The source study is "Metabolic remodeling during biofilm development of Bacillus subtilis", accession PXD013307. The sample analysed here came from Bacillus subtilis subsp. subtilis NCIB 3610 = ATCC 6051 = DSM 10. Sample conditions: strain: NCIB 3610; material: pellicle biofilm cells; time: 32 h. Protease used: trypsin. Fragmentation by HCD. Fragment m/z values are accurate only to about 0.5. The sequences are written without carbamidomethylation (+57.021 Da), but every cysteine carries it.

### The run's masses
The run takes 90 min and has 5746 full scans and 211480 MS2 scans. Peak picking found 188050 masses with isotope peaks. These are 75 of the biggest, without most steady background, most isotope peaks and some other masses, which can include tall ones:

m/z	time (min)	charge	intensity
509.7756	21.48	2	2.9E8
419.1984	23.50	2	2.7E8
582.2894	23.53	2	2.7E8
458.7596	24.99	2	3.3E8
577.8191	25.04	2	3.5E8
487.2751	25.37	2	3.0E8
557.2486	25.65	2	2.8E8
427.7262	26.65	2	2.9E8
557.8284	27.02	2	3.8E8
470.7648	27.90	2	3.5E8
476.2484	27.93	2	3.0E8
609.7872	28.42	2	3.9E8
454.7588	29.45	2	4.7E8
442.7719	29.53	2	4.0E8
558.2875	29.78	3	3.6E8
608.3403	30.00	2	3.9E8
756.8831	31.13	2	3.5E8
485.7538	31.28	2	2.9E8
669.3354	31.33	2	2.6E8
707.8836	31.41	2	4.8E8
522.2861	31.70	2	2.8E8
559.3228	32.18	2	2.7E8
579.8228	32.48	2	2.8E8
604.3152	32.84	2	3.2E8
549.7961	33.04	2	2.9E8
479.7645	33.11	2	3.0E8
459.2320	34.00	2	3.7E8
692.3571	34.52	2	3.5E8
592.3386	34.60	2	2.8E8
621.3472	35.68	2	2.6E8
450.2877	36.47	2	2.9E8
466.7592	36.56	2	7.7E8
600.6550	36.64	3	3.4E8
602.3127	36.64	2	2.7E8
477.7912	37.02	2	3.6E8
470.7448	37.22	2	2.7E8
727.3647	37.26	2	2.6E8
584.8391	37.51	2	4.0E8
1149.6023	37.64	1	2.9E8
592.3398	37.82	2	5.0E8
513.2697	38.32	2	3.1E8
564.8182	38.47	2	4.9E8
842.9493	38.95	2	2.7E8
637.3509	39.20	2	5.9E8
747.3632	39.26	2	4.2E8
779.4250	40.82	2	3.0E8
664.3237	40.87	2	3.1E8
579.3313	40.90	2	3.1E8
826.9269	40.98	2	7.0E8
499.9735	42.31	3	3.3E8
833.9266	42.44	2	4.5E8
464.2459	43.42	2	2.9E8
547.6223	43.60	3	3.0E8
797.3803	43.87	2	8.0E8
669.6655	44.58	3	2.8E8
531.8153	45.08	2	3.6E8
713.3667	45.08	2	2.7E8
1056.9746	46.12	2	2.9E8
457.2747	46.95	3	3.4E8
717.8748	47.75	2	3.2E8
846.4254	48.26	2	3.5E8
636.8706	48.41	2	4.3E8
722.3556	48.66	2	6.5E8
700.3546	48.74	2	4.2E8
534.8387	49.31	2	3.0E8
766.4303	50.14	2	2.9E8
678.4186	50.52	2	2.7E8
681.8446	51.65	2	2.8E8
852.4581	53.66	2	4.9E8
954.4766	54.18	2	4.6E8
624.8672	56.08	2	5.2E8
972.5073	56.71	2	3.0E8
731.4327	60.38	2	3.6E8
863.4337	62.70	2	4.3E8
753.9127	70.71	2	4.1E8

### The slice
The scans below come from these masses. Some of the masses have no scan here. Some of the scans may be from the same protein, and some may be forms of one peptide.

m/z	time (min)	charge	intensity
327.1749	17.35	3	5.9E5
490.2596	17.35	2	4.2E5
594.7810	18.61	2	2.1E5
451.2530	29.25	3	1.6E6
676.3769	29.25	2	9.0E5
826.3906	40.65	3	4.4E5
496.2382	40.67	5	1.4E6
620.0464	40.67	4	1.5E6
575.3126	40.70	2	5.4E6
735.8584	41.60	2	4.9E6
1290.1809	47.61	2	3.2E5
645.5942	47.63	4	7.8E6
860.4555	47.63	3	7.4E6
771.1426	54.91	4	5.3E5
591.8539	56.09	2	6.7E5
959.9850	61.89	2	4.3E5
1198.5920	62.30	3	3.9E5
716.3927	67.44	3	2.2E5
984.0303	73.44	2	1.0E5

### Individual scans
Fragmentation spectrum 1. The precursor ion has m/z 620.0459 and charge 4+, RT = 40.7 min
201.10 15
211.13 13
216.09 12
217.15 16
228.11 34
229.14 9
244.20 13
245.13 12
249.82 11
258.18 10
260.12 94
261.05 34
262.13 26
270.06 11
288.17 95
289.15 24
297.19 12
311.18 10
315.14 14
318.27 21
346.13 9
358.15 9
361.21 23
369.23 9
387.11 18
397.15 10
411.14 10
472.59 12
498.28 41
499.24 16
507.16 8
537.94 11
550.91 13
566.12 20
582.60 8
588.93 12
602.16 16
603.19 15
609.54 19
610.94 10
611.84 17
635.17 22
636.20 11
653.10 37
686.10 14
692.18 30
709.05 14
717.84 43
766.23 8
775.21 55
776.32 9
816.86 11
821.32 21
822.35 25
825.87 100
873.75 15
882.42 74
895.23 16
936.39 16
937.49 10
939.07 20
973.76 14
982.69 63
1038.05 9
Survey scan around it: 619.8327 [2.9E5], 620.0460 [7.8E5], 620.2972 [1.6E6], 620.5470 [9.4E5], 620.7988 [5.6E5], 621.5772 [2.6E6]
Shortlist:
#1 TWVQSILTDESSGHDWHHVSR	99%
Source protein: Uncharacterized protein YpgQ (ypgQ, P54168)
Fragment assignments:
m/z 249.82: y4^2+
m/z 260.12: a2
m/z 270.06: b2-H2O
m/z 288.17: b2
m/z 318.27: y5^2+
m/z 361.21: y3
m/z 369.23: b3-H2O
m/z 387.11: b3
m/z 498.28: y4
m/z 499.24: y4 isotope
m/z 602.16: b5
m/z 609.54: y10^2+
m/z 635.17: y5
m/z 636.20: y5 isotope
m/z 653.10: y11^2+
m/z 775.21: y13^2+
m/z 821.32: y6
m/z 936.39: y7
m/z 937.49: y7 isotope

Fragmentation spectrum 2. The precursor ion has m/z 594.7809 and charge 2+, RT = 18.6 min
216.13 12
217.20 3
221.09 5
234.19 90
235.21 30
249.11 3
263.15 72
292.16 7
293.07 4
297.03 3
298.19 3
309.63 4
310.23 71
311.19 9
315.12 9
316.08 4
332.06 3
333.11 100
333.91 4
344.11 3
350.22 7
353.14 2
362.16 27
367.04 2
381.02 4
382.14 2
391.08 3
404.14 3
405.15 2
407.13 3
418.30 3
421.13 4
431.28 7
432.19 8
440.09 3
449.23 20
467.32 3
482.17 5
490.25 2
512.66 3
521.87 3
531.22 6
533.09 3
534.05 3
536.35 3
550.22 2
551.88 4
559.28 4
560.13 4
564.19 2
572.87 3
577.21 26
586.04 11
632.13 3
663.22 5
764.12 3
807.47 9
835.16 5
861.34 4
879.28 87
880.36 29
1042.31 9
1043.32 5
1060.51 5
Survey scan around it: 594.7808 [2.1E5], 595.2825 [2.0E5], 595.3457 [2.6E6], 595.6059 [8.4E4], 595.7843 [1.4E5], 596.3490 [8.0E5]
Shortlist:
#1 TFREETDYK	99%
Source protein: Regulatory protein RapG (rapG, O32294)
Fragment assignments:
m/z 221.09: a2
m/z 249.11: b2
m/z 292.16: y2-H2O
m/z 310.23: y2
m/z 407.13: y3-H2O
m/z 534.05: b4
m/z 586.04: p-H2O^2+
m/z 663.22: b5
m/z 861.34: b7-H2O
m/z 879.28: b7
m/z 880.36: b7 isotope
m/z 1042.31: b8
m/z 1043.32: b8 isotope

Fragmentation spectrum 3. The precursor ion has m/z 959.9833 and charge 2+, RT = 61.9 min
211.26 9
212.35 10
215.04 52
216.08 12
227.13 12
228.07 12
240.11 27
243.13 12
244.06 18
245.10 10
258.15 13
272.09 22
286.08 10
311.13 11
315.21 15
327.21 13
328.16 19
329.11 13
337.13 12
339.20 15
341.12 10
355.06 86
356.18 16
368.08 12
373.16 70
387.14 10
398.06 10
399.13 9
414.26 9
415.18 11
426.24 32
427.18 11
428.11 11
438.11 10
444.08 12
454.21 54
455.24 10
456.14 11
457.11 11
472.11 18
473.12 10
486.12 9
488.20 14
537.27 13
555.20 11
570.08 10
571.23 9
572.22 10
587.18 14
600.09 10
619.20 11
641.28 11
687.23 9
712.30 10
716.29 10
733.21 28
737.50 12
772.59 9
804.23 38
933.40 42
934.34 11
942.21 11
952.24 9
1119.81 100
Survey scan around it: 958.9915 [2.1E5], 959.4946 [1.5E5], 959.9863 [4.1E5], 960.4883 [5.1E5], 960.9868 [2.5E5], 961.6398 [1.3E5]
Shortlist:
#1 DVGTVQSLWEANMDLLK	95%
Source protein: Glucose-1-phosphate adenylyltransferase (glgC, P39122)
Fragment assignments:
m/z 215.04: b2
m/z 243.13: y2-NH3
m/z 244.06: a3
m/z 272.09: b3
m/z 355.06: b4-H2O
m/z 373.16: y3
m/z 444.08: a5
m/z 454.21: b5-H2O
m/z 455.24: b5-H2O isotope
m/z 472.11: b5
m/z 488.20: y4
m/z 572.22: a6
m/z 600.09: b6
m/z 619.20: y5
m/z 687.23: b7
m/z 716.29: y6-NH3
m/z 733.21: y6
m/z 804.23: y7
m/z 933.40: y8
m/z 934.34: y8 isotope

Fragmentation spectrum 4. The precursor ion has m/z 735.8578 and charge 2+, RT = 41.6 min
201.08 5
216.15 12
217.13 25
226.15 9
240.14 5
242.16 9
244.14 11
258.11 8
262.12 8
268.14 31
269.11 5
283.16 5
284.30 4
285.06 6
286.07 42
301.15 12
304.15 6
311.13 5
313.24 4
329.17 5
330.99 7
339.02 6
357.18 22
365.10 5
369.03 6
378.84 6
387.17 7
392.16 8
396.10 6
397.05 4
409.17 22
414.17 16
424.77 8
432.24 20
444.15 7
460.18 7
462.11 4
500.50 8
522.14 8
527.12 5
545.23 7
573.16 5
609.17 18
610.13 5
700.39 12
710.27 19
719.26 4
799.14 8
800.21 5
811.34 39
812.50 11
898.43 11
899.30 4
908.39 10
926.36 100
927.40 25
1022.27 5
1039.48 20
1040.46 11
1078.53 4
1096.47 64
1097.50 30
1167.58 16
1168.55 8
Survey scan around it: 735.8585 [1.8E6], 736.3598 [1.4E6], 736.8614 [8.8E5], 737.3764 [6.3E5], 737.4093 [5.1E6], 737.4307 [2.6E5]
Shortlist:
#1 DTSAGIDTTSIFSR	99%
Source protein: Heme-degrading monooxygenase HmoB (hmoB, P38049)
Fragment assignments:
m/z 217.13: b2
m/z 244.14: y2-H2O
m/z 262.12: y2
m/z 286.07: b3-H2O
m/z 304.15: b3
m/z 357.18: b4-H2O
m/z 392.16: y3-NH3
m/z 409.17: y3
m/z 414.17: b5-H2O
m/z 432.24: b5
m/z 522.14: y4
m/z 527.12: b6-H2O
m/z 545.23: b6
m/z 609.17: y5
m/z 610.13: y5 isotope
m/z 710.27: y6
m/z 811.34: y7
m/z 812.50: y7 isotope
m/z 908.39: y8-H2O
m/z 926.36: y8
m/z 927.40: y8 isotope
m/z 1039.48: y9
m/z 1040.46: y9 isotope
m/z 1078.53: y10-H2O
m/z 1096.47: y10
m/z 1097.50: y10 isotope
m/z 1167.58: y11
m/z 1168.55: y11 isotope

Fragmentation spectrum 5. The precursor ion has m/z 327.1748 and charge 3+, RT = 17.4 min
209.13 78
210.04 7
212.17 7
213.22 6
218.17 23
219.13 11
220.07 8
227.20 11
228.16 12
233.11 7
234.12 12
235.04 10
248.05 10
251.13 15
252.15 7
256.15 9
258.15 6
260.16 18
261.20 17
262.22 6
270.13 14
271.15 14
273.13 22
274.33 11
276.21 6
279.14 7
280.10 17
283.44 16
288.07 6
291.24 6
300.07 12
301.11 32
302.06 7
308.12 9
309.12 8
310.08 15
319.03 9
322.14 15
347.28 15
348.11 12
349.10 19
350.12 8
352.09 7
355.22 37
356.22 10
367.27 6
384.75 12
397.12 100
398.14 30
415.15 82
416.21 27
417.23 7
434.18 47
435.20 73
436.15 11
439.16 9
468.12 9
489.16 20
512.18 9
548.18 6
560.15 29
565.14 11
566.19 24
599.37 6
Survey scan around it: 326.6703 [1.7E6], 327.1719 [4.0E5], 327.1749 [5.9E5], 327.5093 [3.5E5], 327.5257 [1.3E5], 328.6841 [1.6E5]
Shortlist:
#1 HYNPLHAK	98%
Source protein: Uncharacterized membrane protein YtpI (ytpI, O34922)
Fragment assignments:
m/z 218.17: y2
m/z 283.44: y5^2+
m/z 301.11: b2
m/z 355.22: y3
m/z 356.22: y3 isotope
m/z 397.12: b3-H2O
m/z 398.14: b3-H2O isotope
m/z 415.15: b3
m/z 416.21: b3 isotope
m/z 512.18: b4

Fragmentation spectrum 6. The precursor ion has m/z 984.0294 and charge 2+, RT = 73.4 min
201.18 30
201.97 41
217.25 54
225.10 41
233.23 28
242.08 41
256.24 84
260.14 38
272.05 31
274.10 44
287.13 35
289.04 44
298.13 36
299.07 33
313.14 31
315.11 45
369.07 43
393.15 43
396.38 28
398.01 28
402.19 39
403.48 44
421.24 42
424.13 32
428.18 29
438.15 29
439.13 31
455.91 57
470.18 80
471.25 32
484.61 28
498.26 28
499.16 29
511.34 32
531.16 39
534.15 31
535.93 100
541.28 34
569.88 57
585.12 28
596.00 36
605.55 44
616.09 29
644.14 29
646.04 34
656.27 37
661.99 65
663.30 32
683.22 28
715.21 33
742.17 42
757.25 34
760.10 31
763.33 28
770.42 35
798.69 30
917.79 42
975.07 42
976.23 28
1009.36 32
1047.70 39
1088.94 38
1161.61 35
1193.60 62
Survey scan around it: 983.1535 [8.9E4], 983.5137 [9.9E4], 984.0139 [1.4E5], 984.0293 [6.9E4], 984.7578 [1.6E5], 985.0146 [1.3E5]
Shortlist:
#1 SNLASMGIYIFNWPLLK	99%
Source protein: Glucose-1-phosphate adenylyltransferase (glgC, P39122)
Fragment assignments:
m/z 201.97: b2
m/z 242.08: y2-H2O
m/z 260.14: y2
m/z 287.13: a3
m/z 298.13: b3-NH3
m/z 315.11: b3
m/z 369.07: b4-NH3
m/z 470.18: y4
m/z 471.25: y4 isotope
m/z 644.14: b7-NH3
m/z 656.27: y5
m/z 770.42: y6
m/z 975.07: p-H2O^2+
m/z 1193.60: y9

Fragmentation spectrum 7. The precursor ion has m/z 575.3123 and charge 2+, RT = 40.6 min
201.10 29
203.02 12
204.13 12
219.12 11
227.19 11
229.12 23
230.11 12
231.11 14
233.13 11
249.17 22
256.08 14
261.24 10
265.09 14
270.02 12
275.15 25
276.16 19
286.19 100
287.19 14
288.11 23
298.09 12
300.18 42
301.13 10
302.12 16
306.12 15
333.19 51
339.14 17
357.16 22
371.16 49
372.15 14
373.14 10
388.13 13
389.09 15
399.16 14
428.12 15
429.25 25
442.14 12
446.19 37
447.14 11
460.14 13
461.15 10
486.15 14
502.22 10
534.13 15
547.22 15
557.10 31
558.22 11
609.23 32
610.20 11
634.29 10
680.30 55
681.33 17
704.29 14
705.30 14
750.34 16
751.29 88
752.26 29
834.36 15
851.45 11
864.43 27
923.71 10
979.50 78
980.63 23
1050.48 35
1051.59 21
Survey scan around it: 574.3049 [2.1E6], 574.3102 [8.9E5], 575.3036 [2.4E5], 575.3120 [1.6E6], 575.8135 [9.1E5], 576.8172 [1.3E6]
Shortlist:
#1 VADLAAYIGEK	99%
Source protein: Uncharacterized protein YpgQ (ypgQ, P54168)
Fragment assignments:
m/z 286.19: b3
m/z 333.19: y3
m/z 371.16: a4
m/z 399.16: b4
m/z 446.19: y4
m/z 447.14: y4 isotope
m/z 609.23: y5
m/z 610.20: y5 isotope
m/z 680.30: y6
m/z 681.33: y6 isotope
m/z 704.29: b7
m/z 751.29: y7
m/z 752.26: y7 isotope
m/z 864.43: y8
m/z 979.50: y9
m/z 980.63: y9 isotope
m/z 1050.48: y10
m/z 1051.59: y10 isotope

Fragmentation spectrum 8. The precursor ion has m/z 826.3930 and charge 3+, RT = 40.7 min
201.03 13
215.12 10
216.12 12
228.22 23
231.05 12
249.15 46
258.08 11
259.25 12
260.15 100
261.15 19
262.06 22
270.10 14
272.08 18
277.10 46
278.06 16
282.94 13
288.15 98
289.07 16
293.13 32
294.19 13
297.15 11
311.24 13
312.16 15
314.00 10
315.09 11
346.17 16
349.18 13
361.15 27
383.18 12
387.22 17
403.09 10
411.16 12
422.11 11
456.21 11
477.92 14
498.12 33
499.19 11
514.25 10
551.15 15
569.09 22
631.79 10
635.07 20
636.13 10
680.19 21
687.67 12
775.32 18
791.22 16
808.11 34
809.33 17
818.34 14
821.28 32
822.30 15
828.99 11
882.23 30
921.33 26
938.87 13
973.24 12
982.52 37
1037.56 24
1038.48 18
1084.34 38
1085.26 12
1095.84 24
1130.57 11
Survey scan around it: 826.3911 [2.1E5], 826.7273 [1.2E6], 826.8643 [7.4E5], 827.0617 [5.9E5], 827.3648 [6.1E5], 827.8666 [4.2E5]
Same neutral mass as scan 1, at another charge and at about the same time. Recurring here: scan 1's b2, b3, y3, y4, y5 and y6.
Shortlist:
#1 TWVQSILTDESSGHDWHHVSR	99%
Source protein: Uncharacterized protein YpgQ (ypgQ, P54168)
Fragment assignments:
m/z 260.15: a2
m/z 262.06: y2
m/z 270.10: b2-H2O
m/z 288.15: b2
m/z 361.15: y3
m/z 387.22: b3
m/z 411.16: y6^2+
m/z 498.12: y4
m/z 499.19: y4 isotope
m/z 635.07: y5
m/z 636.13: y5 isotope
m/z 821.28: y6
m/z 822.30: y6 isotope
m/z 828.99: b15^2+
m/z 882.23: y15^2+
m/z 938.87: y16^2+
m/z 1095.84: y19^2+
m/z 1130.57: y9

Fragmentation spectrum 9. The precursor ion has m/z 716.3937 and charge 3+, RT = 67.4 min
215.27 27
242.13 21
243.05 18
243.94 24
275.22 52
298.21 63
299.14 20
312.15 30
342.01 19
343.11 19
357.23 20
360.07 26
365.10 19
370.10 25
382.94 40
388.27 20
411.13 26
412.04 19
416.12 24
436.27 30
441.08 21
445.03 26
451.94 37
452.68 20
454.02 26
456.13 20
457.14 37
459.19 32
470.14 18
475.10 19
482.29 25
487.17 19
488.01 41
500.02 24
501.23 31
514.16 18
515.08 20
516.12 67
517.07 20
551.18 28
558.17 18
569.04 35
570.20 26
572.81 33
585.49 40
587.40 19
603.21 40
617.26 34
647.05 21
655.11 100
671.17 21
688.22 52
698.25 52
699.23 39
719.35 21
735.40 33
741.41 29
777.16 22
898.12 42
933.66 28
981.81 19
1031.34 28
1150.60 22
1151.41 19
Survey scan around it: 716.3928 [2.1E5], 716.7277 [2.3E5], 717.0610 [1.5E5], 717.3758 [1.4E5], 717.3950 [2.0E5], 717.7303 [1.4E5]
Shortlist:
#1 IAPAEIASMLNDWYLAIKK	99%
Source protein: Regulatory protein RapG (rapG, O32294)
Fragment assignments:
m/z 275.22: y2
m/z 388.27: y3
m/z 459.19: y4
m/z 482.29: b5
m/z 655.11: y17^3+
m/z 735.40: y6
m/z 741.41: y12^2+
m/z 777.16: y13^2+
m/z 898.12: y15^2+
m/z 933.66: y16^2+
m/z 1150.60: y9
m/z 1151.41: y9 isotope

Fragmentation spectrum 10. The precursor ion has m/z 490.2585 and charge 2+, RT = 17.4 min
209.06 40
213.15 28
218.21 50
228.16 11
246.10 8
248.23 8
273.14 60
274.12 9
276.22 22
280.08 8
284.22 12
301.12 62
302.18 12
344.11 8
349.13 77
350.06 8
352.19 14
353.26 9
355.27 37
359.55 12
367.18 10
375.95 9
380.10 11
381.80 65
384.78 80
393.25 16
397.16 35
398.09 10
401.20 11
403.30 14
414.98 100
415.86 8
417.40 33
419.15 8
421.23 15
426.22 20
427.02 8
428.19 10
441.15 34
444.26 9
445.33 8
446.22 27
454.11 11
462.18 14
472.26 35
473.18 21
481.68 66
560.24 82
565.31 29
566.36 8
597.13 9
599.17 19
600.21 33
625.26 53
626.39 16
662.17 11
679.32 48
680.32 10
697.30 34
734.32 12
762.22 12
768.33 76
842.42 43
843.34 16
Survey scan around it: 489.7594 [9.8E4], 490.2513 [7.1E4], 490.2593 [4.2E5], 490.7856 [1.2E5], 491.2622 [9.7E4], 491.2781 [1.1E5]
The same neutral mass as scan 5, at another charge and at about the same time. Shared peaks include scan 5's b2, y2 and y3.
Shortlist:
#1 HYNPLHAK	99%
Source protein: Uncharacterized membrane protein YtpI (ytpI, O34922)
Fragment assignments:
m/z 218.21: y2
m/z 273.14: a2
m/z 301.12: b2
m/z 355.27: y3
m/z 381.80: b6^2+
m/z 397.16: b3-H2O
m/z 565.31: y5
m/z 566.36: y5 isotope
m/z 625.26: b5
m/z 626.39: b5 isotope
m/z 679.32: y6
m/z 680.32: y6 isotope
m/z 842.42: y7
m/z 843.34: y7 isotope

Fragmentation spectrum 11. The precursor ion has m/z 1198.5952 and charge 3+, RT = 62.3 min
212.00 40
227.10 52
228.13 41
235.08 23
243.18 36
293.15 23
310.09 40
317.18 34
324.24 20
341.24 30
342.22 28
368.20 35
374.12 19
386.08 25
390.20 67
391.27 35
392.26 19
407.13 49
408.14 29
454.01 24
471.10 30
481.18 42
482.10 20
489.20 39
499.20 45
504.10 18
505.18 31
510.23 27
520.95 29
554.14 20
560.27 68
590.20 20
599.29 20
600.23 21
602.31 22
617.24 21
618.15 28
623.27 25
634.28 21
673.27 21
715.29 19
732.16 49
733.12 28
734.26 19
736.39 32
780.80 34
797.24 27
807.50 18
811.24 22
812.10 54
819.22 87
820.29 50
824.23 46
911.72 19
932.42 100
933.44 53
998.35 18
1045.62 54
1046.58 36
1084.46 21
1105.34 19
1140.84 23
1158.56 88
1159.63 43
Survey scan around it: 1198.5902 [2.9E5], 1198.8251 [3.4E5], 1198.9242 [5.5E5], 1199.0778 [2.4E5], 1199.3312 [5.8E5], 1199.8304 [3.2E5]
Shortlist:
#1 GTASSIYENLNYLNQYDPEYVLILSGDHIYK at M+1	80%
#2 GTASSIYENLNYLN(deam)QYDPEYVLILSGDHIYK	5%
Source protein: Glucose-1-phosphate adenylyltransferase (glgC, P39122)
Fragment assignments (top candidate):
m/z 212.00: b3-H2O or y3^2+
m/z 293.15: y2-NH3
m/z 310.09: y2
m/z 317.18: b4
m/z 386.08: b5-H2O
m/z 499.20: b6-H2O
m/z 560.27: y4
m/z 715.29: y6-NH3
m/z 732.16: y6
m/z 733.12: y6 isotope
m/z 819.22: y7
m/z 820.29: y7 isotope
m/z 932.42: y8
m/z 933.44: y8 isotope
m/z 1045.62: y9
m/z 1046.58: y9 isotope
m/z 1084.46: y18^2+
m/z 1140.84: y19^2+
m/z 1158.56: y10
m/z 1159.63: y10 isotope

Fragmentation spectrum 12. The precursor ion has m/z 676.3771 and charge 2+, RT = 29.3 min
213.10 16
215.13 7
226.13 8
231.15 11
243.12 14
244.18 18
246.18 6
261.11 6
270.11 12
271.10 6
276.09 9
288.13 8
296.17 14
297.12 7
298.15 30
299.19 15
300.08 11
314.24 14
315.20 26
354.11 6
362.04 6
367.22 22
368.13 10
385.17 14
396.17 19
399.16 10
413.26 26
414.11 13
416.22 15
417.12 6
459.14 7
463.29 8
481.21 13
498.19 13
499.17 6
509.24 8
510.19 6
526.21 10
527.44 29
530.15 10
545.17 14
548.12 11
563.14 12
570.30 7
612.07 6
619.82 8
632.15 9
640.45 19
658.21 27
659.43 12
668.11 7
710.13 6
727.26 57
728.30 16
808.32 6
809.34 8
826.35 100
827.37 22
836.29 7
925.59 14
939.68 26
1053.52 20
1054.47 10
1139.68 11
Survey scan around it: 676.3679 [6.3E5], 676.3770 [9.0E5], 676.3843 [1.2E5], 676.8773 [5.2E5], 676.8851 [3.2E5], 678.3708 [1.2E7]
Shortlist:
#1 LGQNIVSLNHTR	99%
Source protein: Regulatory protein RapG (rapG, O32294)
Fragment assignments:
m/z 276.09: y2
m/z 385.17: a4
m/z 396.17: b4-NH3 or y3-NH3
m/z 413.26: b4 or y3
m/z 498.19: a5
m/z 509.24: b5-NH3 or y4-H2O
m/z 526.21: b5
m/z 527.44: y4 or y9^2+
m/z 619.82: y11^2+
m/z 640.45: y5
m/z 727.26: y6
m/z 728.30: y6 isotope
m/z 809.34: y7-NH3
m/z 826.35: y7
m/z 827.37: y7 isotope
m/z 939.68: y8 or b9
m/z 1053.52: y9
m/z 1054.47: y9 isotope

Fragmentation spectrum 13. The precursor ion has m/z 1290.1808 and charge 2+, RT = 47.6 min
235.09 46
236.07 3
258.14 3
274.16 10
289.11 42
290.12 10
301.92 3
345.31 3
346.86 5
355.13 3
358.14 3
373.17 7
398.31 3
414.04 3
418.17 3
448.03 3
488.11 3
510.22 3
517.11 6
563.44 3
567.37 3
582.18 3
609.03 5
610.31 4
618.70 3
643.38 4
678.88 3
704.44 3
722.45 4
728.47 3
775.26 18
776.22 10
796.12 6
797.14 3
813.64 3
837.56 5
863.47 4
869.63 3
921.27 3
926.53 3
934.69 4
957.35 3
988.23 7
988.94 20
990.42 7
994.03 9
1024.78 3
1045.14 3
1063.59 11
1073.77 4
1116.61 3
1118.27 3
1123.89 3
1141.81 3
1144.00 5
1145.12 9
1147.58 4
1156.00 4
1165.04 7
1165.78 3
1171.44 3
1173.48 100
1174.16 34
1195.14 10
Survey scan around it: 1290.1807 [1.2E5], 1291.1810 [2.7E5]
Shortlist:
#1 HPGFAVLNNIAVTQEGRPLFENR	90%
Source protein: Heme-degrading monooxygenase HmoB (hmoB, P38049)
Fragment assignments:
m/z 235.09: b2
m/z 274.16: b3-H2O
m/z 289.11: y2
m/z 418.17: y3
m/z 510.22: b5
m/z 704.44: b7-H2O
m/z 722.45: b7
m/z 775.26: y6
m/z 776.22: y6 isotope
m/z 1063.59: b10
m/z 1116.61: b11-H2O
m/z 1173.48: y21^2+

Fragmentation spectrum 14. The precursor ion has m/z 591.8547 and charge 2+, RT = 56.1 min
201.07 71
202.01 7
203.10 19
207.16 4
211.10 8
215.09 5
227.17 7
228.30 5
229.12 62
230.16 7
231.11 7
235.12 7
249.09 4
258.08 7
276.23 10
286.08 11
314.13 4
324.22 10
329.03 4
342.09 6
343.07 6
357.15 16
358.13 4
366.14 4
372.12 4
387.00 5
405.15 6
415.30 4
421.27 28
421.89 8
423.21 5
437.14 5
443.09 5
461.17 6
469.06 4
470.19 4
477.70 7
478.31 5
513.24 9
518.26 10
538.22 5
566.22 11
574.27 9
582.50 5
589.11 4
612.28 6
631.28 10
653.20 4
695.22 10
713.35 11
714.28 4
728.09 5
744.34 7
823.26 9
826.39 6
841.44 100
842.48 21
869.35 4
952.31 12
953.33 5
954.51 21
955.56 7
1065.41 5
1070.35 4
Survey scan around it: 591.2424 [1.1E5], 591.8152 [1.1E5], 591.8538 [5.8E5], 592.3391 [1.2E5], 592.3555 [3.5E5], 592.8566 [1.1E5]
Shortlist:
#1 DIIPLLLEEK	99%
Source protein: Glucose-1-phosphate adenylyltransferase (glgC, P39122)
Fragment assignments:
m/z 201.07: a2
m/z 211.10: b2-H2O
m/z 229.12: b2
m/z 258.08: y2-H2O
m/z 276.23: y2
m/z 314.13: a3
m/z 324.22: b3-H2O
m/z 342.09: b3
m/z 405.15: y3
m/z 421.27: b4-H2O or y7^2+
m/z 518.26: y4
m/z 631.28: y5
m/z 744.34: y6
m/z 841.44: y7
m/z 842.48: y7 isotope
m/z 954.51: y8
m/z 955.56: y8 isotope

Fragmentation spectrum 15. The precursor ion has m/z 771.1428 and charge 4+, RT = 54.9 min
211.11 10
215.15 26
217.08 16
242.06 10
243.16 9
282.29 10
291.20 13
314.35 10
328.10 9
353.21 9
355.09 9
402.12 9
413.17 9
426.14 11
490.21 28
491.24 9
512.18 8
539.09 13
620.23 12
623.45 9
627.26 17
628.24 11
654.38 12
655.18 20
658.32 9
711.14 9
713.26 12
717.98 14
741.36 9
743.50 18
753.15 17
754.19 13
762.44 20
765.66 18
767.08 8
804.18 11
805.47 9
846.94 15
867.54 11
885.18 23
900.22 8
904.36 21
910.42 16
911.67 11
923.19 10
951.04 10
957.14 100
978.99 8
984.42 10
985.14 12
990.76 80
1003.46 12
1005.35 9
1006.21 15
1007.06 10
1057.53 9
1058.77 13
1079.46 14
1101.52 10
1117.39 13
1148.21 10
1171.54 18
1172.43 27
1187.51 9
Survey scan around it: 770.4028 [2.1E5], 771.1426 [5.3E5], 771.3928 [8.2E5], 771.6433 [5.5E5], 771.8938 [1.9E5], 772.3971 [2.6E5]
Shortlist:
#1 ITSELEDHFFEAQLLHNFGLLHAQSGK	99%
Source protein: Regulatory protein RapG (rapG, O32294)
Fragment assignments:
m/z 215.15: b2
m/z 291.20: y3
m/z 314.35: y6^2+
m/z 402.12: y4-NH3
m/z 413.17: b4-H2O
m/z 490.21: y5
m/z 491.24: y5 isotope
m/z 627.26: y6
m/z 867.54: y16^2+
m/z 910.42: y9
m/z 1057.53: y10
m/z 1079.46: y19^2+
m/z 1171.54: y11

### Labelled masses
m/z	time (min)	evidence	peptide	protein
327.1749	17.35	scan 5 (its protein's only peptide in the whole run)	HYNPLHAK	ytpI (rests on one peptide)
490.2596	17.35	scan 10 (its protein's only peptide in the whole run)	HYNPLHAK	ytpI (rests on one peptide)
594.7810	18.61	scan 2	TFREETDYK	rapG
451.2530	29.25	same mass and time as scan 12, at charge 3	LGQNIVSLNHTR	rapG
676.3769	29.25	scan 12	LGQNIVSLNHTR	rapG
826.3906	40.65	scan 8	TWVQSILTDESSGHDWHHVSR	ypgQ
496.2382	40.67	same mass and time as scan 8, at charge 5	TWVQSILTDESSGHDWHHVSR	ypgQ
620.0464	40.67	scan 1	TWVQSILTDESSGHDWHHVSR	ypgQ
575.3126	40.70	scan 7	VADLAAYIGEK	ypgQ
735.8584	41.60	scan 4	DTSAGIDTTSIFSR	hmoB
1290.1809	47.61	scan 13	HPGFAVLNNIAVTQEGRPLFENR	hmoB
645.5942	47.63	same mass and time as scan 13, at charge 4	HPGFAVLNNIAVTQEGRPLFENR	hmoB
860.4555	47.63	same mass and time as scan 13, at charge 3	HPGFAVLNNIAVTQEGRPLFENR	hmoB
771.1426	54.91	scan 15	ITSELEDHFFEAQLLHNFGLLHAQSGK	rapG
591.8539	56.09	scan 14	DIIPLLLEEK	glgC
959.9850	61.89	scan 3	DVGTVQSLWEANMDLLK	glgC
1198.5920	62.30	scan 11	GTASSIYENLNYLNQYDPEYVLILSGDHIYK at M+1 (uncertain)	glgC
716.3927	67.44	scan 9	IAPAEIASMLNDWYLAIKK	rapG
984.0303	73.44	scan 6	SNLASMGIYIFNWPLLK	glgC

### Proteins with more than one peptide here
- Scans 1, 7 and 8: 2 peptides of Uncharacterized protein YpgQ (ypgQ, P54168). These scans cover residues 12-43 of its 205 residues.
- Scans 2, 9, 12 and 15: 4 peptides of Regulatory protein RapG (rapG, O32294). These scans cover residues 4-22, 141-152, 157-165 and 198-224 of its 365 residues.
- Scans 3, 6, 11 and 14: 4 peptides of Glucose-1-phosphate adenylyltransferase (glgC, P39122). These scans cover residues 101-131, 186-202, 221-230 and 244-260 of its 380 residues.
- Scans 4 and 13: 2 peptides of Heme-degrading monooxygenase HmoB (hmoB, P38049). These scans cover residues 63-85 and 142-155 of its 166 residues.